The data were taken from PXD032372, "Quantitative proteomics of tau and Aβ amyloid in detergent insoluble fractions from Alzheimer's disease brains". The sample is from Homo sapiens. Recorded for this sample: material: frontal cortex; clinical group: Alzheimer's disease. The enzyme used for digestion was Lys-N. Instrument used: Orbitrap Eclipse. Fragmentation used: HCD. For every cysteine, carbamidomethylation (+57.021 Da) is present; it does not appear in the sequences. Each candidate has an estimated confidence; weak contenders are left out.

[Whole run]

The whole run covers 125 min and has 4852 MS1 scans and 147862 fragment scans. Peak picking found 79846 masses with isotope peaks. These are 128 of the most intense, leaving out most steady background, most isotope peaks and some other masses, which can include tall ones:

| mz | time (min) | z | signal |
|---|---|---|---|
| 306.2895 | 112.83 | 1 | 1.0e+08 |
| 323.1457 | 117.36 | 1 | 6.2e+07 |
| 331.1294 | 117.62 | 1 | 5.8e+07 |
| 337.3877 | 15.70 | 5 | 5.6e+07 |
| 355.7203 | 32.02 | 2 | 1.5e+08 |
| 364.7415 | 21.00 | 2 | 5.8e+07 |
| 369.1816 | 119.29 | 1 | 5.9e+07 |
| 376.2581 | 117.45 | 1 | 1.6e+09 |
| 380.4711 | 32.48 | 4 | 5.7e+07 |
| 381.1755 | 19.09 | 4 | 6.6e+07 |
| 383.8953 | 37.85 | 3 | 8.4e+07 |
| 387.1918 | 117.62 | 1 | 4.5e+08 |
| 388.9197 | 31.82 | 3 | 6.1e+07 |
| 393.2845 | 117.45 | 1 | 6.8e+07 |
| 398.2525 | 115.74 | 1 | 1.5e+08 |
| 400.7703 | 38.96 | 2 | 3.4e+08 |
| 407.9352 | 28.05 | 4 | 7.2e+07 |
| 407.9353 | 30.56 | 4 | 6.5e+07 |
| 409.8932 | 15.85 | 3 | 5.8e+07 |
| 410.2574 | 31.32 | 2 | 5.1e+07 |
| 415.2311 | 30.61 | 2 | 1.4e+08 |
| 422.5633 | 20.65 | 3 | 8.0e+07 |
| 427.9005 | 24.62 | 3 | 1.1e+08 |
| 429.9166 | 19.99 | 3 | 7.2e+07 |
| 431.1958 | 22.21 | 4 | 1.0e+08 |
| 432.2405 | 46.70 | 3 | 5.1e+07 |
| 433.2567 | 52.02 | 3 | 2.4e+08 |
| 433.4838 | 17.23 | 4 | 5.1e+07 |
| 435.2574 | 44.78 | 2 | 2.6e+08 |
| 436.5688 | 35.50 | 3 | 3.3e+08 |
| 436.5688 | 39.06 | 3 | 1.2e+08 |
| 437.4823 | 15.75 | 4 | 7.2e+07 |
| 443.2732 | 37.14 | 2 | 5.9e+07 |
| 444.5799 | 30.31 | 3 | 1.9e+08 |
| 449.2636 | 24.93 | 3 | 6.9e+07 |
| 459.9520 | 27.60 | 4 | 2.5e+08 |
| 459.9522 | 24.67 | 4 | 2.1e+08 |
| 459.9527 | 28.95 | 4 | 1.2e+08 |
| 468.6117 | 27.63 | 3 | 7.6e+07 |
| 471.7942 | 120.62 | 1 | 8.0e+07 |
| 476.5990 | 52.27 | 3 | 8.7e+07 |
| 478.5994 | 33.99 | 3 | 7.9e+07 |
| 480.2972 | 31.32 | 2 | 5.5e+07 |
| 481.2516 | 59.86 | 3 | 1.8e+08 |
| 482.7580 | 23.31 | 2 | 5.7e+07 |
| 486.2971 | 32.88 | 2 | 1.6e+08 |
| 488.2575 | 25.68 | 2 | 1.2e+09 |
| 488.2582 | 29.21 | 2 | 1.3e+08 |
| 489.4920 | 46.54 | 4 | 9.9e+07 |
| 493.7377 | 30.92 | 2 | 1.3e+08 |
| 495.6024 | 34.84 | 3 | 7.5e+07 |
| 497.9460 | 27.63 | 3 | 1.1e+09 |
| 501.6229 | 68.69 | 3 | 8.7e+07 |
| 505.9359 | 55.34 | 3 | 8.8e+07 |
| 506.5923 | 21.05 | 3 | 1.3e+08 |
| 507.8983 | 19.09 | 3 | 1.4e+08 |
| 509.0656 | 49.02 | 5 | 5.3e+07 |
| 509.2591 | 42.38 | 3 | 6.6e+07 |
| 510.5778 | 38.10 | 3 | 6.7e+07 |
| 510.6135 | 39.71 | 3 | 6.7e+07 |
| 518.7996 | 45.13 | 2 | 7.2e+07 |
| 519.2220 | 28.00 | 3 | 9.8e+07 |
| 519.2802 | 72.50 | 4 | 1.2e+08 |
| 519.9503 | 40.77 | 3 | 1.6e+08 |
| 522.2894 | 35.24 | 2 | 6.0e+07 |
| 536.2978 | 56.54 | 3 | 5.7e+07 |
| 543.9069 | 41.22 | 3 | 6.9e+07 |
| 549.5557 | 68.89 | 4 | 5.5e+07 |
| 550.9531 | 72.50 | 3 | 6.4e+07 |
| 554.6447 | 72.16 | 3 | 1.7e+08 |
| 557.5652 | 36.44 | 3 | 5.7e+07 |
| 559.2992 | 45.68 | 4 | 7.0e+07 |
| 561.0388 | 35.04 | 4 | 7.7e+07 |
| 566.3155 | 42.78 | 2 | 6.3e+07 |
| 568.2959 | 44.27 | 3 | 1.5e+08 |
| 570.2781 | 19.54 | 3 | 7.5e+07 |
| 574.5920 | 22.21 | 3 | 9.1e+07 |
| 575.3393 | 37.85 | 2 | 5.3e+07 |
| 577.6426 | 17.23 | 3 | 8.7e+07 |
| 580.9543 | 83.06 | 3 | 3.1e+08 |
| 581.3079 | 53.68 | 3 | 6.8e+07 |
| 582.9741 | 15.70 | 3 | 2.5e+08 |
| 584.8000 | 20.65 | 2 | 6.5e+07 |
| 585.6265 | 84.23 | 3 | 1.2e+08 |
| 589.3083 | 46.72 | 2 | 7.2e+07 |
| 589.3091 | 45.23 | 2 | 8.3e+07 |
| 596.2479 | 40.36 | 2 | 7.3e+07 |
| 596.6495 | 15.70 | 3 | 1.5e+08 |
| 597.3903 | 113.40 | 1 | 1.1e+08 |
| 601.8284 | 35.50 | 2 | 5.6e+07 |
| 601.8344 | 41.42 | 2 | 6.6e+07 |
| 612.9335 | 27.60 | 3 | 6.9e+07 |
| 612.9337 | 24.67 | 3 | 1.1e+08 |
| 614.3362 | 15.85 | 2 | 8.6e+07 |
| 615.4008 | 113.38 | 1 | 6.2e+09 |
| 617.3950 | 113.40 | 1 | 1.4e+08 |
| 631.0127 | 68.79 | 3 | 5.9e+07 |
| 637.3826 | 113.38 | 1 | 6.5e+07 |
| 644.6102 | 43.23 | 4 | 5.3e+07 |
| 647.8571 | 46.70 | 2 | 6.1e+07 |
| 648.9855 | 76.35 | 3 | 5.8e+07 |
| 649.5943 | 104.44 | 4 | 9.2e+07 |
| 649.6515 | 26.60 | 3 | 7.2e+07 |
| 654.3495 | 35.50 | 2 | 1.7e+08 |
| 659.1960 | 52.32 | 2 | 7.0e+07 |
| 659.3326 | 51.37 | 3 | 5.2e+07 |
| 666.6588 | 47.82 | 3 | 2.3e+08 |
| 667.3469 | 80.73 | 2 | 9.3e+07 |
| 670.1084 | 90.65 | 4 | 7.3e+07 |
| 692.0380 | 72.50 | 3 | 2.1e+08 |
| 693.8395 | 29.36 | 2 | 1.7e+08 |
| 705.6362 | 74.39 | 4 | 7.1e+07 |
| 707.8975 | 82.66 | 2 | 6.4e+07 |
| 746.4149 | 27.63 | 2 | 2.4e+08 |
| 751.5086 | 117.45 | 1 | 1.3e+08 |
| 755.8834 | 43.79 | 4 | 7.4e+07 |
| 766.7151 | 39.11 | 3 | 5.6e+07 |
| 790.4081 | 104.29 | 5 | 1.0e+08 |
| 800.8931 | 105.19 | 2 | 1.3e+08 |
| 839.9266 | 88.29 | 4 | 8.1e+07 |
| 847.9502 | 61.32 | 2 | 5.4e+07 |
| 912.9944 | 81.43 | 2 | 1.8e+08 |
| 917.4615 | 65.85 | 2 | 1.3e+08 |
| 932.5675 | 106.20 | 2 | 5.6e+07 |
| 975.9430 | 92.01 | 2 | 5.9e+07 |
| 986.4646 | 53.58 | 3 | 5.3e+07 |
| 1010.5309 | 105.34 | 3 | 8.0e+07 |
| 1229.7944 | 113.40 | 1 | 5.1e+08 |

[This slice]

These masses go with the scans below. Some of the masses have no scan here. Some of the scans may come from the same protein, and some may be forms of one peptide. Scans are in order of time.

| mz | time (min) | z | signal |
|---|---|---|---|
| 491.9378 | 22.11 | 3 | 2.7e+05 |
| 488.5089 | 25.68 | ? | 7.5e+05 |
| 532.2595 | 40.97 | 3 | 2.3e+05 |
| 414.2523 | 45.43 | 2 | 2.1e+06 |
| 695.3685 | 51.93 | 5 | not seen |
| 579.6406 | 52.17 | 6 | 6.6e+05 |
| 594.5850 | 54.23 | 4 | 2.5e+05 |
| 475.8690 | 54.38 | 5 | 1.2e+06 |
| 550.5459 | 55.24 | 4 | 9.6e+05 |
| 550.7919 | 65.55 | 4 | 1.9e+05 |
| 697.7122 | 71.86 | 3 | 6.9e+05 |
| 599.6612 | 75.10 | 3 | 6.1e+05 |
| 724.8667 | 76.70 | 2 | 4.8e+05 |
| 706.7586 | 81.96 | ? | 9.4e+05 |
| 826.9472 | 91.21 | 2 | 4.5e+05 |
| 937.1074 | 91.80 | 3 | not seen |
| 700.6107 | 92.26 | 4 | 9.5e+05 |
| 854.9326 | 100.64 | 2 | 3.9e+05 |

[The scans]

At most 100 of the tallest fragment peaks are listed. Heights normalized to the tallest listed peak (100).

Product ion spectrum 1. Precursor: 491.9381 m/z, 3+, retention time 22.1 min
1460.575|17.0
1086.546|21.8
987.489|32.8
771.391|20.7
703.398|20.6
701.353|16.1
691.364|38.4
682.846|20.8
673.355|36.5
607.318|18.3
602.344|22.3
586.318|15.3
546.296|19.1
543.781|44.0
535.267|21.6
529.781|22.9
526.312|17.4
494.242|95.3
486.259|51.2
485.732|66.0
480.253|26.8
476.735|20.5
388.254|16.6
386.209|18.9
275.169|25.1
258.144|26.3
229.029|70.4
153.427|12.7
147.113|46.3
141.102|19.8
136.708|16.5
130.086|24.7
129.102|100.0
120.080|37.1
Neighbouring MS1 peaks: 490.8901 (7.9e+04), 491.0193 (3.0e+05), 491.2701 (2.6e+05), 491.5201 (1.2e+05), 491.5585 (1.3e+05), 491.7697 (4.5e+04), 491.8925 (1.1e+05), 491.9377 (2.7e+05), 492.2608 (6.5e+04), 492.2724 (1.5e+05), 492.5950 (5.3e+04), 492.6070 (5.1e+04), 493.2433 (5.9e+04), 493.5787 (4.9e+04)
Plausible peptides:
- KQRESAATDVLQK [99%]
Protein: DnaJ homolog subfamily C member 11 (DNAJC11, Q9NVH1)
Marked peaks:
y1 +K: 147.113
y2 +Q: 275.169
y3 +L: 388.254
y5 +DV: 602.344
y6 +T: 703.398
y12²⁺: 673.355
b7²⁺: 386.209
b9 +TD: 987.489
b9²⁺: 494.242
b10 +V: 1086.546
b10²⁺: 543.781
y1-H2O: 129.102
y1-NH3: 130.086
y2-NH3: 258.144
b2-H2O²⁺: 120.080
b9-NH3²⁺: 485.732
b10-NH3²⁺: 535.267
precursor-NH3³⁺: 486.259

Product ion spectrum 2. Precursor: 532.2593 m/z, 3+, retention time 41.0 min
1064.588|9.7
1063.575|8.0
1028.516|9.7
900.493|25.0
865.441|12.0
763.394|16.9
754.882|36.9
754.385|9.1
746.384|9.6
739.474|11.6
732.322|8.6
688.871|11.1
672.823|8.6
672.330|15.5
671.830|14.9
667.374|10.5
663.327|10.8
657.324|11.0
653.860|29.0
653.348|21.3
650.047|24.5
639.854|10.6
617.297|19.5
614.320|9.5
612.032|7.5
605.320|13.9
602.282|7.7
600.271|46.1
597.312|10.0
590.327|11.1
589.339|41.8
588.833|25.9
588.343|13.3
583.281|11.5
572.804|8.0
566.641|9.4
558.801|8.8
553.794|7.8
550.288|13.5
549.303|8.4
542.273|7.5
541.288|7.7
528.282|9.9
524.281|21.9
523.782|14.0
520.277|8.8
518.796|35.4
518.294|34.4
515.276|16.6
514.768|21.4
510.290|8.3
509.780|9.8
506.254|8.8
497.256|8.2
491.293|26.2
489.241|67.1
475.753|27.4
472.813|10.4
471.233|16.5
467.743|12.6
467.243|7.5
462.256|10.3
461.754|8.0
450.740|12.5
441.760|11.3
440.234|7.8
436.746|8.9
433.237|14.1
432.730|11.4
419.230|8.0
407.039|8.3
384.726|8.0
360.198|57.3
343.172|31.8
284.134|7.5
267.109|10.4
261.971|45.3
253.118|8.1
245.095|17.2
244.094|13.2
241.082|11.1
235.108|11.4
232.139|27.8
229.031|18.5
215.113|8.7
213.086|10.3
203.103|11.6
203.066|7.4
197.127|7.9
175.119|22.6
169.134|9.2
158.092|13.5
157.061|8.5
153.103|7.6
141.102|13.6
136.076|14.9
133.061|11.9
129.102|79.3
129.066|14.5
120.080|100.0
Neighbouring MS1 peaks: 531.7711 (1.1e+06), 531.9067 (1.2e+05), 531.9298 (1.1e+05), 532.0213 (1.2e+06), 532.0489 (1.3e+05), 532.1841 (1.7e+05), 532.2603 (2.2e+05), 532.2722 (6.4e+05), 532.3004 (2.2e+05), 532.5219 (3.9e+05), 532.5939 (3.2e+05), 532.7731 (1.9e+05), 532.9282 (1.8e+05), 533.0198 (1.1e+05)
Plausible peptides:
- KRMQDQLQAQDFS [90%]
Protein: EH domain-containing protein 3 (EHD3, Q9NZN3)
Marked peaks:
y2 +FS: 253.118
b7²⁺: 450.740
b8²⁺ +Q: 514.768
b9²⁺ +A: 550.288
b10²⁺ +Q: 614.320
b11²⁺ +D: 671.830
y2-H2O: 235.108
b8-NH3²⁺: 506.254
imm. F: 120.080
b11²⁺+i: 672.330
Probable co-eluting peptide: KAHEWARAIIESDQEQGR (4+), giving y1 175.119, y2 232.139, y3 360.198, y4 489.241, y5 617.297, y6 732.322, b9 1063.575

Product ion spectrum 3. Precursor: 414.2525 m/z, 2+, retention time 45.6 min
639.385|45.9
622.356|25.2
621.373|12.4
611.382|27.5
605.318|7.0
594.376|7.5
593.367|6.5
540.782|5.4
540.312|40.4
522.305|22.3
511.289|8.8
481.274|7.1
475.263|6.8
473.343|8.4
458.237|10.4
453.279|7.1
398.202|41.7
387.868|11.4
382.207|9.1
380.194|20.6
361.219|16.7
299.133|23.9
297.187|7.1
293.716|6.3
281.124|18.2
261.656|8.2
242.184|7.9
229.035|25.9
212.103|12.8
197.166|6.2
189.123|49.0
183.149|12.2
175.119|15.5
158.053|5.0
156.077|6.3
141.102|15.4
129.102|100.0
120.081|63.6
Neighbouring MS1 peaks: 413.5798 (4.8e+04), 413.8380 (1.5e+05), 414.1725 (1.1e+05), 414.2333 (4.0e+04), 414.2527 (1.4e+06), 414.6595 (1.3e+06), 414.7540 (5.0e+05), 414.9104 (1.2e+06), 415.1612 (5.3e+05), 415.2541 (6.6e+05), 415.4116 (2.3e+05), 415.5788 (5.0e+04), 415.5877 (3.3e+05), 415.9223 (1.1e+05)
Plausible peptides:
- KLPNSVLG [99%]
Protein: EH domain-containing protein 3 (EHD3, Q9NZN3) (or a close relative)
Marked peaks:
y2 +LG: 189.123
b2 +KL: 242.184
b4 +PN: 453.279
b5 +S: 540.312
b6 +V: 639.385
b5-H2O: 522.305
b5-H2O²⁺: 261.656
b6-H2O: 621.373
b6-NH3: 622.356
a6: 611.382
PNS-H2O internal: 281.124
PNS internal: 299.133
PNSV internal: 398.202
PNSVL internal: 511.289

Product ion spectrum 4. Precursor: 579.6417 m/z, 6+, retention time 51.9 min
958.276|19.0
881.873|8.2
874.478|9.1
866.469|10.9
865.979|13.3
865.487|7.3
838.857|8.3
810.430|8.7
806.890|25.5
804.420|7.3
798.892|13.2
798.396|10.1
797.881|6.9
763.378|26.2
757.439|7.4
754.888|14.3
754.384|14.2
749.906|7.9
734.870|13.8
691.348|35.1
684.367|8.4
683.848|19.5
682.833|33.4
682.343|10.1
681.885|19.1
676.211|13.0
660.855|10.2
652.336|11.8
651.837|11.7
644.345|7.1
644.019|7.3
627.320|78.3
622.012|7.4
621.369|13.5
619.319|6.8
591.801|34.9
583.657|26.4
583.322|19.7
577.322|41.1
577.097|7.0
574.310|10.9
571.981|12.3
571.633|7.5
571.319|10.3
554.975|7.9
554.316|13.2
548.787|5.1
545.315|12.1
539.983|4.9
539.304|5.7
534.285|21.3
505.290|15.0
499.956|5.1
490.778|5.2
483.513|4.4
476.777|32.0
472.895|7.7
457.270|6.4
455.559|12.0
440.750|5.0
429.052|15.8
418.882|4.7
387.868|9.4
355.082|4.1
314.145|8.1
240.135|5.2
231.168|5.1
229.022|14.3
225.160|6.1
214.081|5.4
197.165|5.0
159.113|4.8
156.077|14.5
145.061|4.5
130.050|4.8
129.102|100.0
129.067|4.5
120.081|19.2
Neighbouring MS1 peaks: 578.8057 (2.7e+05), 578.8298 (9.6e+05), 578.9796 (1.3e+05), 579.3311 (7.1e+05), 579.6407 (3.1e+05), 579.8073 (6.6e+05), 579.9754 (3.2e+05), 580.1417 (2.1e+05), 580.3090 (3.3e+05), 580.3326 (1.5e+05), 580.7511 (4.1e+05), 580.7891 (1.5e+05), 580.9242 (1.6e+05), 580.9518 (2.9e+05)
Plausible peptides:
- KISVPPVRNLHQSGFSLSGSQADDHIARRTAQ [90%]
Protein: Dihydropyrimidinase-related protein 4 (DPYSL4, O14531)
Marked peaks:
y8²⁺: 476.777
y9²⁺ +D: 534.285
y10²⁺ +D: 591.801
y11²⁺ +A: 627.320
y12²⁺ +Q: 691.348
y13²⁺ +S: 734.870
y14²⁺ +G: 763.378
y15²⁺ +S: 806.890
b11²⁺: 621.369
b12³⁺ +Q: 457.270
b14²⁺ +SG: 757.439
b14³⁺: 505.290
b15³⁺ +F: 554.316
b16²⁺ +S: 874.478
b16³⁺: 583.322
y1-H2O: 129.067
y1-NH3: 130.050
y12-H2O²⁺: 682.343
y12-NH3²⁺: 682.833
y14-H2O²⁺: 754.384
y15-H2O²⁺: 797.881
b2-NH3: 225.160
b16-H2O²⁺: 865.487
b16-NH3²⁺: 865.979
SG internal: 145.061
imm. F: 120.081
b16³⁺+i: 583.657
y14-H2O²⁺+i: 754.888

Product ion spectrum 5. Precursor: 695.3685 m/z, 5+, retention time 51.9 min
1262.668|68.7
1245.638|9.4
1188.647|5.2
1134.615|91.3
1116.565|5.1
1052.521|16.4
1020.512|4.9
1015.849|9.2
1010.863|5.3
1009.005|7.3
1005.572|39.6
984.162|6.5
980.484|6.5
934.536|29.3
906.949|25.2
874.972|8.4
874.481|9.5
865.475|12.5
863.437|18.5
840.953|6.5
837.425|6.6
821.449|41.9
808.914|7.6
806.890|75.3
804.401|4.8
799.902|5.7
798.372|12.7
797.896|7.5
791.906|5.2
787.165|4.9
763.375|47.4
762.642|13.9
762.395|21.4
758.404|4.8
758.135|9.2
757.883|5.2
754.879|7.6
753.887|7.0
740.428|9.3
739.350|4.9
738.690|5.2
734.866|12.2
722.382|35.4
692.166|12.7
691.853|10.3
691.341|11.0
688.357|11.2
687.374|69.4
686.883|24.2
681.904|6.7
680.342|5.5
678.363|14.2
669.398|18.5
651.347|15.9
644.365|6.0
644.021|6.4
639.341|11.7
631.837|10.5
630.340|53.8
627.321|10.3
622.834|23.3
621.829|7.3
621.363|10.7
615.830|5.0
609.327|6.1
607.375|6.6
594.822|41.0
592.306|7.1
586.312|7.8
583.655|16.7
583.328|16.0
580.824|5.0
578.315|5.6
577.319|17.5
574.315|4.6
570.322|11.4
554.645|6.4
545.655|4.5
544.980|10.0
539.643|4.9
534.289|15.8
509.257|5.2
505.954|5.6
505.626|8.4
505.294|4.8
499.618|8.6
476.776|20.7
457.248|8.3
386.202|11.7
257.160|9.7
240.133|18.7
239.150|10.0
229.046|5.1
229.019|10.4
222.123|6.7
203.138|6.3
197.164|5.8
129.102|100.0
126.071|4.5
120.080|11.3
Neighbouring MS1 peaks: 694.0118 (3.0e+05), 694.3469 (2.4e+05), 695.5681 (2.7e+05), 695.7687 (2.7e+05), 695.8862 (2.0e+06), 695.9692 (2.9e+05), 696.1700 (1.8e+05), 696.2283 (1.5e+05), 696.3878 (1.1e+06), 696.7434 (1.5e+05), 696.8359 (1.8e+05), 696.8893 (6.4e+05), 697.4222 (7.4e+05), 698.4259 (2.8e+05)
The same neutral mass as scan 4, at another charge and at about the same time. The peaks in common include scan 4's b16³⁺, y8²⁺, y9²⁺, y11²⁺, y12²⁺, y13²⁺, y14²⁺ and y15²⁺.
Plausible peptides:
- KISVPPVRNLHQSGFSLSGSQADDHIARRTAQ [90%]
Protein: Dihydropyrimidinase-related protein 4 (DPYSL4, O14531)
Marked peaks:
y8²⁺: 476.776
y9²⁺ +D: 534.289
y11²⁺ +AD: 627.321
y12²⁺ +Q: 691.341
y13²⁺ +S: 734.866
y14²⁺ +G: 763.375
y14³⁺: 509.257
y15²⁺ +S: 806.890
y16²⁺ +L: 863.437
y17²⁺ +S: 906.949
y18²⁺ +F: 980.484
y19²⁺ +G: 1009.005
y20²⁺ +S: 1052.521
y28³⁺: 1015.849
b14³⁺: 505.294
b16²⁺ +FS: 874.481
b16³⁺: 583.328
y4-H2O: 457.248
y8-H2O: 934.536
y15-H2O²⁺: 797.896
y15-NH3²⁺: 798.372
b16-H2O²⁺: 865.475
imm. F: 120.080
b14³⁺+i: 505.626
Probable co-eluting peptide: KQEALVARYEAL (2+), giving y2 203.138, b2 257.160, b3 386.202, b5 570.322, y5 651.347, y6 722.382, b7 740.428, y7 821.449, y9 1005.572, y10 1134.615, y11 1262.668

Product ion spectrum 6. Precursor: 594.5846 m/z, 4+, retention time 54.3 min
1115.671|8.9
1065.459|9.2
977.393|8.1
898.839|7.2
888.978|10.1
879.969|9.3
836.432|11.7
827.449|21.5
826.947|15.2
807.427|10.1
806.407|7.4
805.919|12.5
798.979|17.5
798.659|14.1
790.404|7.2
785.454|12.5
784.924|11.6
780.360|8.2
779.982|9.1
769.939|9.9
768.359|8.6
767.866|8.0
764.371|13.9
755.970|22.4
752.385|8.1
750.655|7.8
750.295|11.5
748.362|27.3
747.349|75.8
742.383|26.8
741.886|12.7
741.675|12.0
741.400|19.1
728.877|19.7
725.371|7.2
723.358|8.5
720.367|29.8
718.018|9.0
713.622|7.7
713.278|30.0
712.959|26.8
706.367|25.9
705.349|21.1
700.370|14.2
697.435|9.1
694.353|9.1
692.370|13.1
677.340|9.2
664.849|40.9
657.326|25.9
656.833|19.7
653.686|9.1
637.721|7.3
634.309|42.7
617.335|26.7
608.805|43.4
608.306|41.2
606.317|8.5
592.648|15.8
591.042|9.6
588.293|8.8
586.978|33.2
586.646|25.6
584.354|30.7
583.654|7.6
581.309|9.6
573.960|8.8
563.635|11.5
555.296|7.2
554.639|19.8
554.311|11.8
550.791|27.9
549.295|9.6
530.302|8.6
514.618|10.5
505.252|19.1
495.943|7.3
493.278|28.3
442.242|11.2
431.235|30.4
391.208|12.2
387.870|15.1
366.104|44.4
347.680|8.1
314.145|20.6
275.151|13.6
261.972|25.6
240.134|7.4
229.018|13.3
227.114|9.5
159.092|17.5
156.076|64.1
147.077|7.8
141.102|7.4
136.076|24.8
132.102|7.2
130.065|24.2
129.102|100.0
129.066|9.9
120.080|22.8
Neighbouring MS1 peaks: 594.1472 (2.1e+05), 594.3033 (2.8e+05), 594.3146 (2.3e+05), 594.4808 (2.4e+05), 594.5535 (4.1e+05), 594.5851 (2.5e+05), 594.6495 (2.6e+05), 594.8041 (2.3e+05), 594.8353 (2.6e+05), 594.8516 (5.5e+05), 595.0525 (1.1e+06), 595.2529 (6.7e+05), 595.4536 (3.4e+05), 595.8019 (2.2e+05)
Plausible peptides:
- KLEGHELPNELPAHLLPPSKR [90%]
Protein: EH domain-containing protein 3 (EHD3, Q9NZN3)
Marked peaks:
y5: 584.354
y6 +L: 697.435
y10: 1115.671
b6: 694.353
b6²⁺: 347.680
b7-NH3: 790.404
b13-NH3²⁺: 706.367

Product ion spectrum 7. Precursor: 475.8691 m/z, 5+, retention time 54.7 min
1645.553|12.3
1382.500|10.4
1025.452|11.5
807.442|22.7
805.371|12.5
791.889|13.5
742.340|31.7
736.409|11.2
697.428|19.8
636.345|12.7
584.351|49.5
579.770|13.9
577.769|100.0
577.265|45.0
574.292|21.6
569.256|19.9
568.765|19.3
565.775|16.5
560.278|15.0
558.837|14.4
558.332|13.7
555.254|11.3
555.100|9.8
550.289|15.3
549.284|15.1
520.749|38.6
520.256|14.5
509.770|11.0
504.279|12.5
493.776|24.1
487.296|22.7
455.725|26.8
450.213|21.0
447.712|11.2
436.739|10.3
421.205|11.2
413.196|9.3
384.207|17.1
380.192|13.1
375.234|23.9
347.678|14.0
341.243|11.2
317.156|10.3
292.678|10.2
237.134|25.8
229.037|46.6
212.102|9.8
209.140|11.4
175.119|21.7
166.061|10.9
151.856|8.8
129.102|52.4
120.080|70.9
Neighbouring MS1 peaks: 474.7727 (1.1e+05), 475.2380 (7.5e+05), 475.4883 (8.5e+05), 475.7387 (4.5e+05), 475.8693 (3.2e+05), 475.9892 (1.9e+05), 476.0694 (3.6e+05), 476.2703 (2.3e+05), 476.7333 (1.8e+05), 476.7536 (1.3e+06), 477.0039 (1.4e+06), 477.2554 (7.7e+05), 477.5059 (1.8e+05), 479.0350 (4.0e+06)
The same neutral mass as scan 6, in a different charge state and at about the same time. Recurring here: that scan's b6²⁺, y5 and y6.
Plausible peptides:
- KLEGHELPNELPAHLLPPSKR [99%]
Protein: EH domain-containing protein 3 (EHD3, Q9NZN3)
Marked peaks:
y1 +R: 175.119
y4 +PSK: 487.296
y5 +P: 584.351
y5²⁺: 292.678
y6 +L: 697.428
y10²⁺: 558.332
y13²⁺ +NEL: 736.409
b6²⁺: 347.678
b7 +L: 807.442
b9²⁺ +PN: 509.770
b10²⁺ +E: 574.292
b10-NH3²⁺: 565.775
HEL internal: 380.192
y10²⁺+i: 558.837

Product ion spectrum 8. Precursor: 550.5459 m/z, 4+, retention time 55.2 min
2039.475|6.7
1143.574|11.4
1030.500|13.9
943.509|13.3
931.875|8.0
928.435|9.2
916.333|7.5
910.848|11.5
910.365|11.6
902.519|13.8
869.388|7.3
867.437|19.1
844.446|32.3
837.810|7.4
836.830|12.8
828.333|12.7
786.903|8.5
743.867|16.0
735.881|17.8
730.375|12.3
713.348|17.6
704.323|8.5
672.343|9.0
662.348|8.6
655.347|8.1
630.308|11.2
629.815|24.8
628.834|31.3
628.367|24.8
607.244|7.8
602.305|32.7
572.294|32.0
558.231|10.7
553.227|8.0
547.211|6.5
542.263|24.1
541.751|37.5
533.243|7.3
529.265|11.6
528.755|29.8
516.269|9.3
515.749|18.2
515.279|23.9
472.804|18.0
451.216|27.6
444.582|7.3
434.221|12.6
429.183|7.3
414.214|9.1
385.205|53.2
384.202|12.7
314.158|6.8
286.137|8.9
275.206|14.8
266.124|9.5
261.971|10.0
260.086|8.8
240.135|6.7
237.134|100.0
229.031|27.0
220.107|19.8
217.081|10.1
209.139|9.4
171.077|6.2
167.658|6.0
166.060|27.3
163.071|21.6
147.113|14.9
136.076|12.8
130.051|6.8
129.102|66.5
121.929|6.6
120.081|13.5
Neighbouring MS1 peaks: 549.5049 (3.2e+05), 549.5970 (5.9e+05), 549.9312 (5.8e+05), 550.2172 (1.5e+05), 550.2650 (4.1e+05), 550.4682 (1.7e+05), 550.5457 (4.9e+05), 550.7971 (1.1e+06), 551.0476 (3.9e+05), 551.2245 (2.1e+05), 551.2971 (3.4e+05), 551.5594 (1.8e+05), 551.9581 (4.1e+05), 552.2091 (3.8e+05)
Plausible peptides:
- KVTEGLTDVILYHQPDDKK [99%]
Protein: Heterogeneous nuclear ribonucleoprotein Q (SYNCRIP, O60506)
Marked peaks:
y1 +K: 147.113
y2 +K: 275.206
y5 +PDD: 602.305
y6 +Q: 730.375
y7 +H: 867.437
y7²⁺: 434.221
y8 +Y: 1030.500
y8²⁺: 515.749
y9 +L: 1143.574
y9²⁺: 572.294
y10²⁺ +I: 628.834
y12²⁺ +DV: 735.881
b5: 515.279
b6 +L: 628.367
b8 +TD: 844.446
b9 +V: 943.509
y1-H2O: 129.102
y6-NH3: 713.348
b8-NH3²⁺: 414.214
imm. Y: 136.076

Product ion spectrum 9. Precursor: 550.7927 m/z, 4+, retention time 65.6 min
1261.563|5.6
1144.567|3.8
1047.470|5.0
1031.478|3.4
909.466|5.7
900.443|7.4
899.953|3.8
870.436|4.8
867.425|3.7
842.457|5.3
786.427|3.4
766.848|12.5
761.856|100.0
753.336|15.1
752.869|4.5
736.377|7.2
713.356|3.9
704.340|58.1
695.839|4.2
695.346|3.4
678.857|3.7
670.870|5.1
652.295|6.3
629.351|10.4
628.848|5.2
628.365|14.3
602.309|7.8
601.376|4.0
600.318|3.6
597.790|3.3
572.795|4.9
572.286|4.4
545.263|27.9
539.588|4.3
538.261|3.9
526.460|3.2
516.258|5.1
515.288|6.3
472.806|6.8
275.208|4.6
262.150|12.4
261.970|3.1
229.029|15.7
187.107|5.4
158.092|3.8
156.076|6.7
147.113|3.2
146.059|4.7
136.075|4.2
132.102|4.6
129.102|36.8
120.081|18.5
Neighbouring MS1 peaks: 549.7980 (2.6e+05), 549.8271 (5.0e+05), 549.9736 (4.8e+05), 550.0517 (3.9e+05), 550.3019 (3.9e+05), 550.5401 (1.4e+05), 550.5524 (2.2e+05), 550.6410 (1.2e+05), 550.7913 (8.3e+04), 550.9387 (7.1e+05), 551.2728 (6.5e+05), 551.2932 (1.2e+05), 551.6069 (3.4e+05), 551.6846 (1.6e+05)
Compared with scan 8, the neutral mass is about 0.99 Da heavier. Recurring here: that scan's b5, b6, y1, y2 and y5. Shifted by that mass, divided by the ion's charge: scan 8's y8 to 1031.478, y9 to 1144.567, y9²⁺ to 572.795, y12²⁺ to 736.377.
Plausible peptides:
- KVTEGLTDVILYHQ[+0.9840]PDDKK [75%]
Protein: Heterogeneous nuclear ribonucleoprotein Q (SYNCRIP, O60506), if the peptide is right
Marked peaks:
y1 +K: 147.113
y2 +K: 275.208
y5 +PDD: 602.309
y8 +YHQ[+0.9840]: 1031.478
y9 +L: 1144.567
y9²⁺: 572.795
y11²⁺ +VI: 678.857
y12²⁺ +D: 736.377
b5: 515.288
b6 +L: 628.365
y1-H2O: 129.102
y3-NH3²⁺: 187.107
y6-H2O: 713.356
imm. Y: 136.075

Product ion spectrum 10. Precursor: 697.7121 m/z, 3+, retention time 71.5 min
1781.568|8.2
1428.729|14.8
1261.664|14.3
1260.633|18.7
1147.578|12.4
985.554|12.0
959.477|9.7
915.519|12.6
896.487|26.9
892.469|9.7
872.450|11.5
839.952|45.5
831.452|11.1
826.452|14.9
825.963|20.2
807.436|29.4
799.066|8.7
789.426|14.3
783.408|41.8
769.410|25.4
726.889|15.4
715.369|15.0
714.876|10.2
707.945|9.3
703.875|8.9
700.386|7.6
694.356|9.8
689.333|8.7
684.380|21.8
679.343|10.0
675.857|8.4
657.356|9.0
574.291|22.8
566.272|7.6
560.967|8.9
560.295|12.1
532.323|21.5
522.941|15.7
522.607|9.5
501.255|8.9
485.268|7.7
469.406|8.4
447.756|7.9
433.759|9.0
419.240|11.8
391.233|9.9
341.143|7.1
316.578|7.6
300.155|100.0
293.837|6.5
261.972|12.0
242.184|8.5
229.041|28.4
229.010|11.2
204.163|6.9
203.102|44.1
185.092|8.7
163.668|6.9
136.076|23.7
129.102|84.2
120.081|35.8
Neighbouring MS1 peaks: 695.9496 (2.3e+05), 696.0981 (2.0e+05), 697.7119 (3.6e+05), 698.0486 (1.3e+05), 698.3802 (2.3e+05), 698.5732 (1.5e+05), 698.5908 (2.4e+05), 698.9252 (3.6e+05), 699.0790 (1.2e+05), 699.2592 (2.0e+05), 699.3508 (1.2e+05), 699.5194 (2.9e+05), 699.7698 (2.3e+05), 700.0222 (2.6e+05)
Against scan 7, the neutral mass is about 284.19 Da lighter. Recurring here: scan 7's b7 and b10²⁺. Moved by the same mass: that scan's y4 to 203.102 (y2 here), y5 to 300.155 (y3 here).
Plausible peptides:
- KLEGHELPNELPAHLLPPS [99%]
Protein: EH domain-containing protein 3 (EHD3, Q9NZN3)
Marked peaks:
y2 +PS: 203.102
y3 +P: 300.155
b2 +KL: 242.184
b6: 694.356
b7 +L: 807.436
b10 +PNE: 1147.578
b10²⁺: 574.291
b13 +LPA: 1428.729
b13²⁺: 714.876
b14²⁺ +H: 783.408
b15²⁺ +L: 839.952
b16²⁺ +L: 896.487
y2-H2O: 185.092
b7-H2O: 789.426
b9-NH3²⁺: 501.255
b15-NH3²⁺: 831.452
PNE internal: 341.143
LPAH internal: 419.240
PAHLL internal: 532.323

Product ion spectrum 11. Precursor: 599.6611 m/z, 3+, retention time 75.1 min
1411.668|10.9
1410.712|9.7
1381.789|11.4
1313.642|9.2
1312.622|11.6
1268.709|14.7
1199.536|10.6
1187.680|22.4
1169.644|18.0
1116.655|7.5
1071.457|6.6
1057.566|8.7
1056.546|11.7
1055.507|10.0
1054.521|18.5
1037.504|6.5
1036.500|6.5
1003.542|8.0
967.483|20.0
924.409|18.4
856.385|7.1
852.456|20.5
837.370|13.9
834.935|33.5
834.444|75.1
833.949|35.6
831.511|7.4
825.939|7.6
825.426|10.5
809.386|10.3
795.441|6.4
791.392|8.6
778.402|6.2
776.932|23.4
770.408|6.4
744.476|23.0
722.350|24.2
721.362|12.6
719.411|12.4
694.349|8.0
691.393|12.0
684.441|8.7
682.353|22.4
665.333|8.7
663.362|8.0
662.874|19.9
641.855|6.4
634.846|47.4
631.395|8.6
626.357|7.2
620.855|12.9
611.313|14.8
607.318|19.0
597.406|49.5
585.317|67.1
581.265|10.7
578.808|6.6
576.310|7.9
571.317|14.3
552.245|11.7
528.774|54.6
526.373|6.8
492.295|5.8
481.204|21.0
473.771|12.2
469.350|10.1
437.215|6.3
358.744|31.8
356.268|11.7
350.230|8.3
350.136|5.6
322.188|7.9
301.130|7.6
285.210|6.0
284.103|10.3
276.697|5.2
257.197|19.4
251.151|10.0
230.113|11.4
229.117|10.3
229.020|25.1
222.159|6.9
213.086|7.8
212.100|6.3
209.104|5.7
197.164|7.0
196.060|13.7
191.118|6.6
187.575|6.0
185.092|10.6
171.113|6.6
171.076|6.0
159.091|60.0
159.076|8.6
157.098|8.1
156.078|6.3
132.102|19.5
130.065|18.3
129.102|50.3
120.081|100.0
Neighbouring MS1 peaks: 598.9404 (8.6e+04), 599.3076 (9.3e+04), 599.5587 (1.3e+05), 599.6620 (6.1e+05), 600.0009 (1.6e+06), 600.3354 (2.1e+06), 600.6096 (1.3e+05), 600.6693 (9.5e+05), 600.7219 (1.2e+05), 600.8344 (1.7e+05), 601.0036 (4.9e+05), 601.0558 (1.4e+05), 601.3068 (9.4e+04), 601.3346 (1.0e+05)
Plausible peptides:
- KGRVAVGSDADLVIWNP [90%]
Protein: Dihydropyrimidinase-related protein 4 (DPYSL4, O14531)
Marked peaks:
y2 +NP: 230.113
y16²⁺: 834.935
b11: 1056.546
b11²⁺: 528.774
b12 +L: 1169.644
b12²⁺: 585.317
b13 +V: 1268.709
b13²⁺: 634.846
b14 +I: 1381.789
b14²⁺: 691.393
y2-H2O: 212.100
y2-NH3: 213.086
y5-NH3: 611.313
y16-H2O²⁺: 825.939
b9-H2O: 852.456
b12-H2O²⁺: 576.310
imm. W: 159.091

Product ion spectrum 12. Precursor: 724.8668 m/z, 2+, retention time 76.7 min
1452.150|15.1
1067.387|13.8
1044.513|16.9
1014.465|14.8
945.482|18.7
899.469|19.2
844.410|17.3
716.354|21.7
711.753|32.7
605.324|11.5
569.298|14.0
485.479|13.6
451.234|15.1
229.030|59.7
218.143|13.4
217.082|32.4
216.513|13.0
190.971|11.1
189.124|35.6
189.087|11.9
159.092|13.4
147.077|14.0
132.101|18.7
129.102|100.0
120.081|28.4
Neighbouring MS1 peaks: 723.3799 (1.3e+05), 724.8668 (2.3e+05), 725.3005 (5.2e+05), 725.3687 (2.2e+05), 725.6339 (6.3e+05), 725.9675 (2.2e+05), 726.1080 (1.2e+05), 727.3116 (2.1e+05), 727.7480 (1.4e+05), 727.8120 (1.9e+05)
Plausible peptides:
- KDPEVFQTVSEGL [99%]
Protein: EH domain-containing protein 3 (EHD3, Q9NZN3)
Marked peaks:
y1 +L: 132.101
y2 +G: 189.124
y6: 605.324
b5: 569.298
b6 +F: 716.354
b7 +Q: 844.410
b8 +T: 945.482
imm. F: 120.081

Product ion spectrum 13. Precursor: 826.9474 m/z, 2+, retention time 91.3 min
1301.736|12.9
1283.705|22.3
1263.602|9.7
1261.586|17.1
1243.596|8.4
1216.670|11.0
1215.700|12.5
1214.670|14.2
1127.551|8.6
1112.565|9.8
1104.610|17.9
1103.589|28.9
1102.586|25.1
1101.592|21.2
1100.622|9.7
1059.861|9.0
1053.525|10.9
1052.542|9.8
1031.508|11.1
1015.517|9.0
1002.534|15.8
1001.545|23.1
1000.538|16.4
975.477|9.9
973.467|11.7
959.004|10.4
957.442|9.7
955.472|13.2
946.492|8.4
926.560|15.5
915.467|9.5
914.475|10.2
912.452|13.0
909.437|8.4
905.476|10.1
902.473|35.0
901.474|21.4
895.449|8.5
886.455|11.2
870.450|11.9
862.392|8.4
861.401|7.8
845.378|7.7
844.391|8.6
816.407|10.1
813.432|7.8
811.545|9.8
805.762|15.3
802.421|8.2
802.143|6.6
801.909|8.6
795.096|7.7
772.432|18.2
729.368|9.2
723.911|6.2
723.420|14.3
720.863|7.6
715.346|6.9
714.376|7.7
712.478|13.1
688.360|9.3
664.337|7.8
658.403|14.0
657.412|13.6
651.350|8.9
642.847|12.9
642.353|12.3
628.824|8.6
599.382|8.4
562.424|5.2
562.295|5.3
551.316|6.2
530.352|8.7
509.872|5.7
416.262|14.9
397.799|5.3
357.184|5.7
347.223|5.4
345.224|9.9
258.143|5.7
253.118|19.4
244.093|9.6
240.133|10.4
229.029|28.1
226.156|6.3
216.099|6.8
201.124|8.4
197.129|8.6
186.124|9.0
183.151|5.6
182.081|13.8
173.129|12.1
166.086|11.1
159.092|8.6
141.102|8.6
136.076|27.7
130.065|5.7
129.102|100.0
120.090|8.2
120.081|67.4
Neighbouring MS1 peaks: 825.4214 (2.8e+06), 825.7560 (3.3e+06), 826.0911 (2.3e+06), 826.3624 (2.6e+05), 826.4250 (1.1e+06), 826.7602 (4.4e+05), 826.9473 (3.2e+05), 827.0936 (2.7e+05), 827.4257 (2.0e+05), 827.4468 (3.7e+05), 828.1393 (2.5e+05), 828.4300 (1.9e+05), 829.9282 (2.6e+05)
Plausible peptides:
- KPLFIIVDSSNSVAY [99%]
Protein: Protein SCAI (SCAI, Q8N9R8)
Marked peaks:
y1 +Y: 182.081
y2 +A: 253.118
b2 +KP: 226.156
b5 +LFI: 599.382
b6 +I: 712.478
b7 +V: 811.545
b8 +D: 926.560
b10 +SS: 1100.622
b11 +N: 1214.670
b12²⁺ +S: 651.350
b12-H2O: 1283.705
b12-H2O²⁺: 642.353
b12-NH3²⁺: 642.847
SVA-H2O internal: 240.133
SVA internal: 258.143
imm. F: 120.081
imm. Y: 136.076
Probable co-eluting peptide: KWNTDNTLGTEITVEDQLARGL (3+), giving y3 345.224, y4 416.262, y7 772.432, y8 901.474, b8 973.467, y9 1000.538, y10 1101.592

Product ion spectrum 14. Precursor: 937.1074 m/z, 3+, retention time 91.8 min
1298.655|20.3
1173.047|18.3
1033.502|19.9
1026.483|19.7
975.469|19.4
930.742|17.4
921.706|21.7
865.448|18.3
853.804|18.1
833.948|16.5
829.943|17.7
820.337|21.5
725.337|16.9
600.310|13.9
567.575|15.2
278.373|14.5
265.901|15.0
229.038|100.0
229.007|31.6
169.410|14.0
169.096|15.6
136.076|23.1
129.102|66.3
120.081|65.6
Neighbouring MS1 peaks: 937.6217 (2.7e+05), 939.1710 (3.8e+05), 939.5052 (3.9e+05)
Plausible peptides: unidentified

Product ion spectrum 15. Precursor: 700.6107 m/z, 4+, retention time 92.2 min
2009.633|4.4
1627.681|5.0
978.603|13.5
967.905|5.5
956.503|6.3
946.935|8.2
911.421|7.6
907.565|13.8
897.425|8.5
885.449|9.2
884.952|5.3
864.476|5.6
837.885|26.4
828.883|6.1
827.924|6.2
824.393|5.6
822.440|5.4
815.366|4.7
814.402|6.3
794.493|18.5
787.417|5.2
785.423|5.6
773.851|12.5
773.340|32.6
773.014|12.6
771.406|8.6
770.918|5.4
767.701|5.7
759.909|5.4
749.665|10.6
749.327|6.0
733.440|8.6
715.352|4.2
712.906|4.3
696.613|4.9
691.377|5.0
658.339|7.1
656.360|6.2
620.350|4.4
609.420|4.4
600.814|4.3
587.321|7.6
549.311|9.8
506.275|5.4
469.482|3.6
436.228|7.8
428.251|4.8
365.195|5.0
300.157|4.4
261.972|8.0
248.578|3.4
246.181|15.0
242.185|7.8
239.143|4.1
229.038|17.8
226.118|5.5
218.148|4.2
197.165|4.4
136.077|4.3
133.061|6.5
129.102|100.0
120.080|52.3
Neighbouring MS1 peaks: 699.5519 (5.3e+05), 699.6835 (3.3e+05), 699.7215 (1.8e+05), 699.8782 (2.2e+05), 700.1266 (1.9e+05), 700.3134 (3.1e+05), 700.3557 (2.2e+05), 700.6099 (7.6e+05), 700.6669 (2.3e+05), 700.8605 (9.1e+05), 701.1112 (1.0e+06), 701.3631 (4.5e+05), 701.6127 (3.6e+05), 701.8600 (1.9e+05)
Plausible peptides:
- KLADIDKDGMLDDDEFALANHLIKV [99%]
Protein: EH domain-containing protein 3 (EHD3, Q9NZN3)
Marked peaks:
y2 +KV: 246.181
y5 +HLI: 609.420
y7 +AN: 794.493
y8 +L: 907.565
y9 +A: 978.603
y19³⁺: 715.352
b2 +KL: 242.185
b4 +AD: 428.251
b6 +ID: 656.360
b9 +KDG: 956.503
b11²⁺ +ML: 600.814
b12²⁺ +D: 658.339
b15²⁺ +DDE: 837.885
b16²⁺ +F: 911.421
b17²⁺ +A: 946.935
b22³⁺: 814.402
b15-H2O²⁺: 828.883
LAD internal: 300.157
NHL internal: 365.195
LANH internal: 436.228
imm. F: 120.080

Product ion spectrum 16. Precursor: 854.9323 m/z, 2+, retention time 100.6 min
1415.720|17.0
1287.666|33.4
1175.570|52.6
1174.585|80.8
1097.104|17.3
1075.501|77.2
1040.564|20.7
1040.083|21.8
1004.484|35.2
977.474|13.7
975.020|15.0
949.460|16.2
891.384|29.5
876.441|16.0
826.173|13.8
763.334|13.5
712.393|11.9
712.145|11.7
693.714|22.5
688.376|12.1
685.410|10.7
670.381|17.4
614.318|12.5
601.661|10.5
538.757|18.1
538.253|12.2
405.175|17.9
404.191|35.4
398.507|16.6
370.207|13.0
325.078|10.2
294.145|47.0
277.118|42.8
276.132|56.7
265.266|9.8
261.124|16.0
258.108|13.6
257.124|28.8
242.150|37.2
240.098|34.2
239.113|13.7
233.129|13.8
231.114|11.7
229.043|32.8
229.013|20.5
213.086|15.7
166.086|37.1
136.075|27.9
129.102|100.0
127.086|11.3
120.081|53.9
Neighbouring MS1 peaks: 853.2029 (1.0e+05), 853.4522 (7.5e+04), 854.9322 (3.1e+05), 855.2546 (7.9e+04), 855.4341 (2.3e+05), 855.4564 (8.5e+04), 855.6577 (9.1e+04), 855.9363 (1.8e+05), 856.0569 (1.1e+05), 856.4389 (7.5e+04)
Plausible peptides:
- KEFNEDGALAVLQQF [99%]
Protein: Heterogeneous nuclear ribonucleoprotein Q (SYNCRIP, O60506)
Marked peaks:
y1 +F: 166.086
y2 +Q: 294.145
b6: 763.334
b8 +GA: 891.384
b9 +L: 1004.484
b10 +A: 1075.501
b10²⁺: 538.253
b11 +V: 1174.585
b12 +L: 1287.666
b13 +Q: 1415.720
y2-H2O: 276.132
y2-NH3: 277.118
y3-H2O: 404.191
y3-NH3: 405.175
y6-NH3: 688.376
GAL internal: 242.150
LQQ internal: 370.207
imm. F: 120.081

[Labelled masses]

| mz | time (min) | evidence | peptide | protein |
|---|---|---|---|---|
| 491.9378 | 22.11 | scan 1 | KQRESAATDVLQK | DNAJC11 |
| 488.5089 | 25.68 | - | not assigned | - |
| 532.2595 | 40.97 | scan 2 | KRMQDQLQAQDFS | EHD3 |
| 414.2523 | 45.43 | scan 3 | KLPNSVLG | EHD3 (or a close relative) |
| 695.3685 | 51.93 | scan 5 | KISVPPVRNLHQSGFSLSGSQADDHIARRTAQ | DPYSL4 |
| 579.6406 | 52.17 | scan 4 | KISVPPVRNLHQSGFSLSGSQADDHIARRTAQ | DPYSL4 |
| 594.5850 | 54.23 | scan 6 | KLEGHELPNELPAHLLPPSKR | EHD3 |
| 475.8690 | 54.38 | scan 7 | KLEGHELPNELPAHLLPPSKR | EHD3 |
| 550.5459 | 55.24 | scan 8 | KVTEGLTDVILYHQPDDKK | SYNCRIP |
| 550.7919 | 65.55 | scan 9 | KVTEGLTDVILYHQ[+0.9840]PDDKK (uncertain) | SYNCRIP, if the peptide is right |
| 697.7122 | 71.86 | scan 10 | KLEGHELPNELPAHLLPPS | EHD3 |
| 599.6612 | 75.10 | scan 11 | KGRVAVGSDADLVIWNP | DPYSL4 |
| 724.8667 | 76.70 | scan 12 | KDPEVFQTVSEGL | EHD3 |
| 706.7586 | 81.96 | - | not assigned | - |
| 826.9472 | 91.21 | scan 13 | KPLFIIVDSSNSVAY | SCAI |
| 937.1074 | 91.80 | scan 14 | not assigned | - |
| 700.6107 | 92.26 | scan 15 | KLADIDKDGMLDDDEFALANHLIKV | EHD3 |
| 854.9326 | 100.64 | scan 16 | KEFNEDGALAVLQQF | SYNCRIP |

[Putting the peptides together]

- Scans 2, 3, 6, 7, 10, 12 and 15: 6 peptides of EH domain-containing protein 3 (EHD3, Q9NZN3). These scans cover residues 13-25, 357-369, 475-482 and 486-531 of its 535 residues. 1 of the peptides could also come from a close relative.
- Scans 4, 5 and 11: 2 peptides of Dihydropyrimidinase-related protein 4 (DPYSL4, O14531). These scans cover residues 398-414 and 525-556 of its 572 residues.
- Scans 8 and 16: 2 peptides of Heterogeneous nuclear ribonucleoprotein Q (SYNCRIP, O60506). These scans cover residues 66-80 and 265-283 of its 623 residues. Scan 9 may belong here too.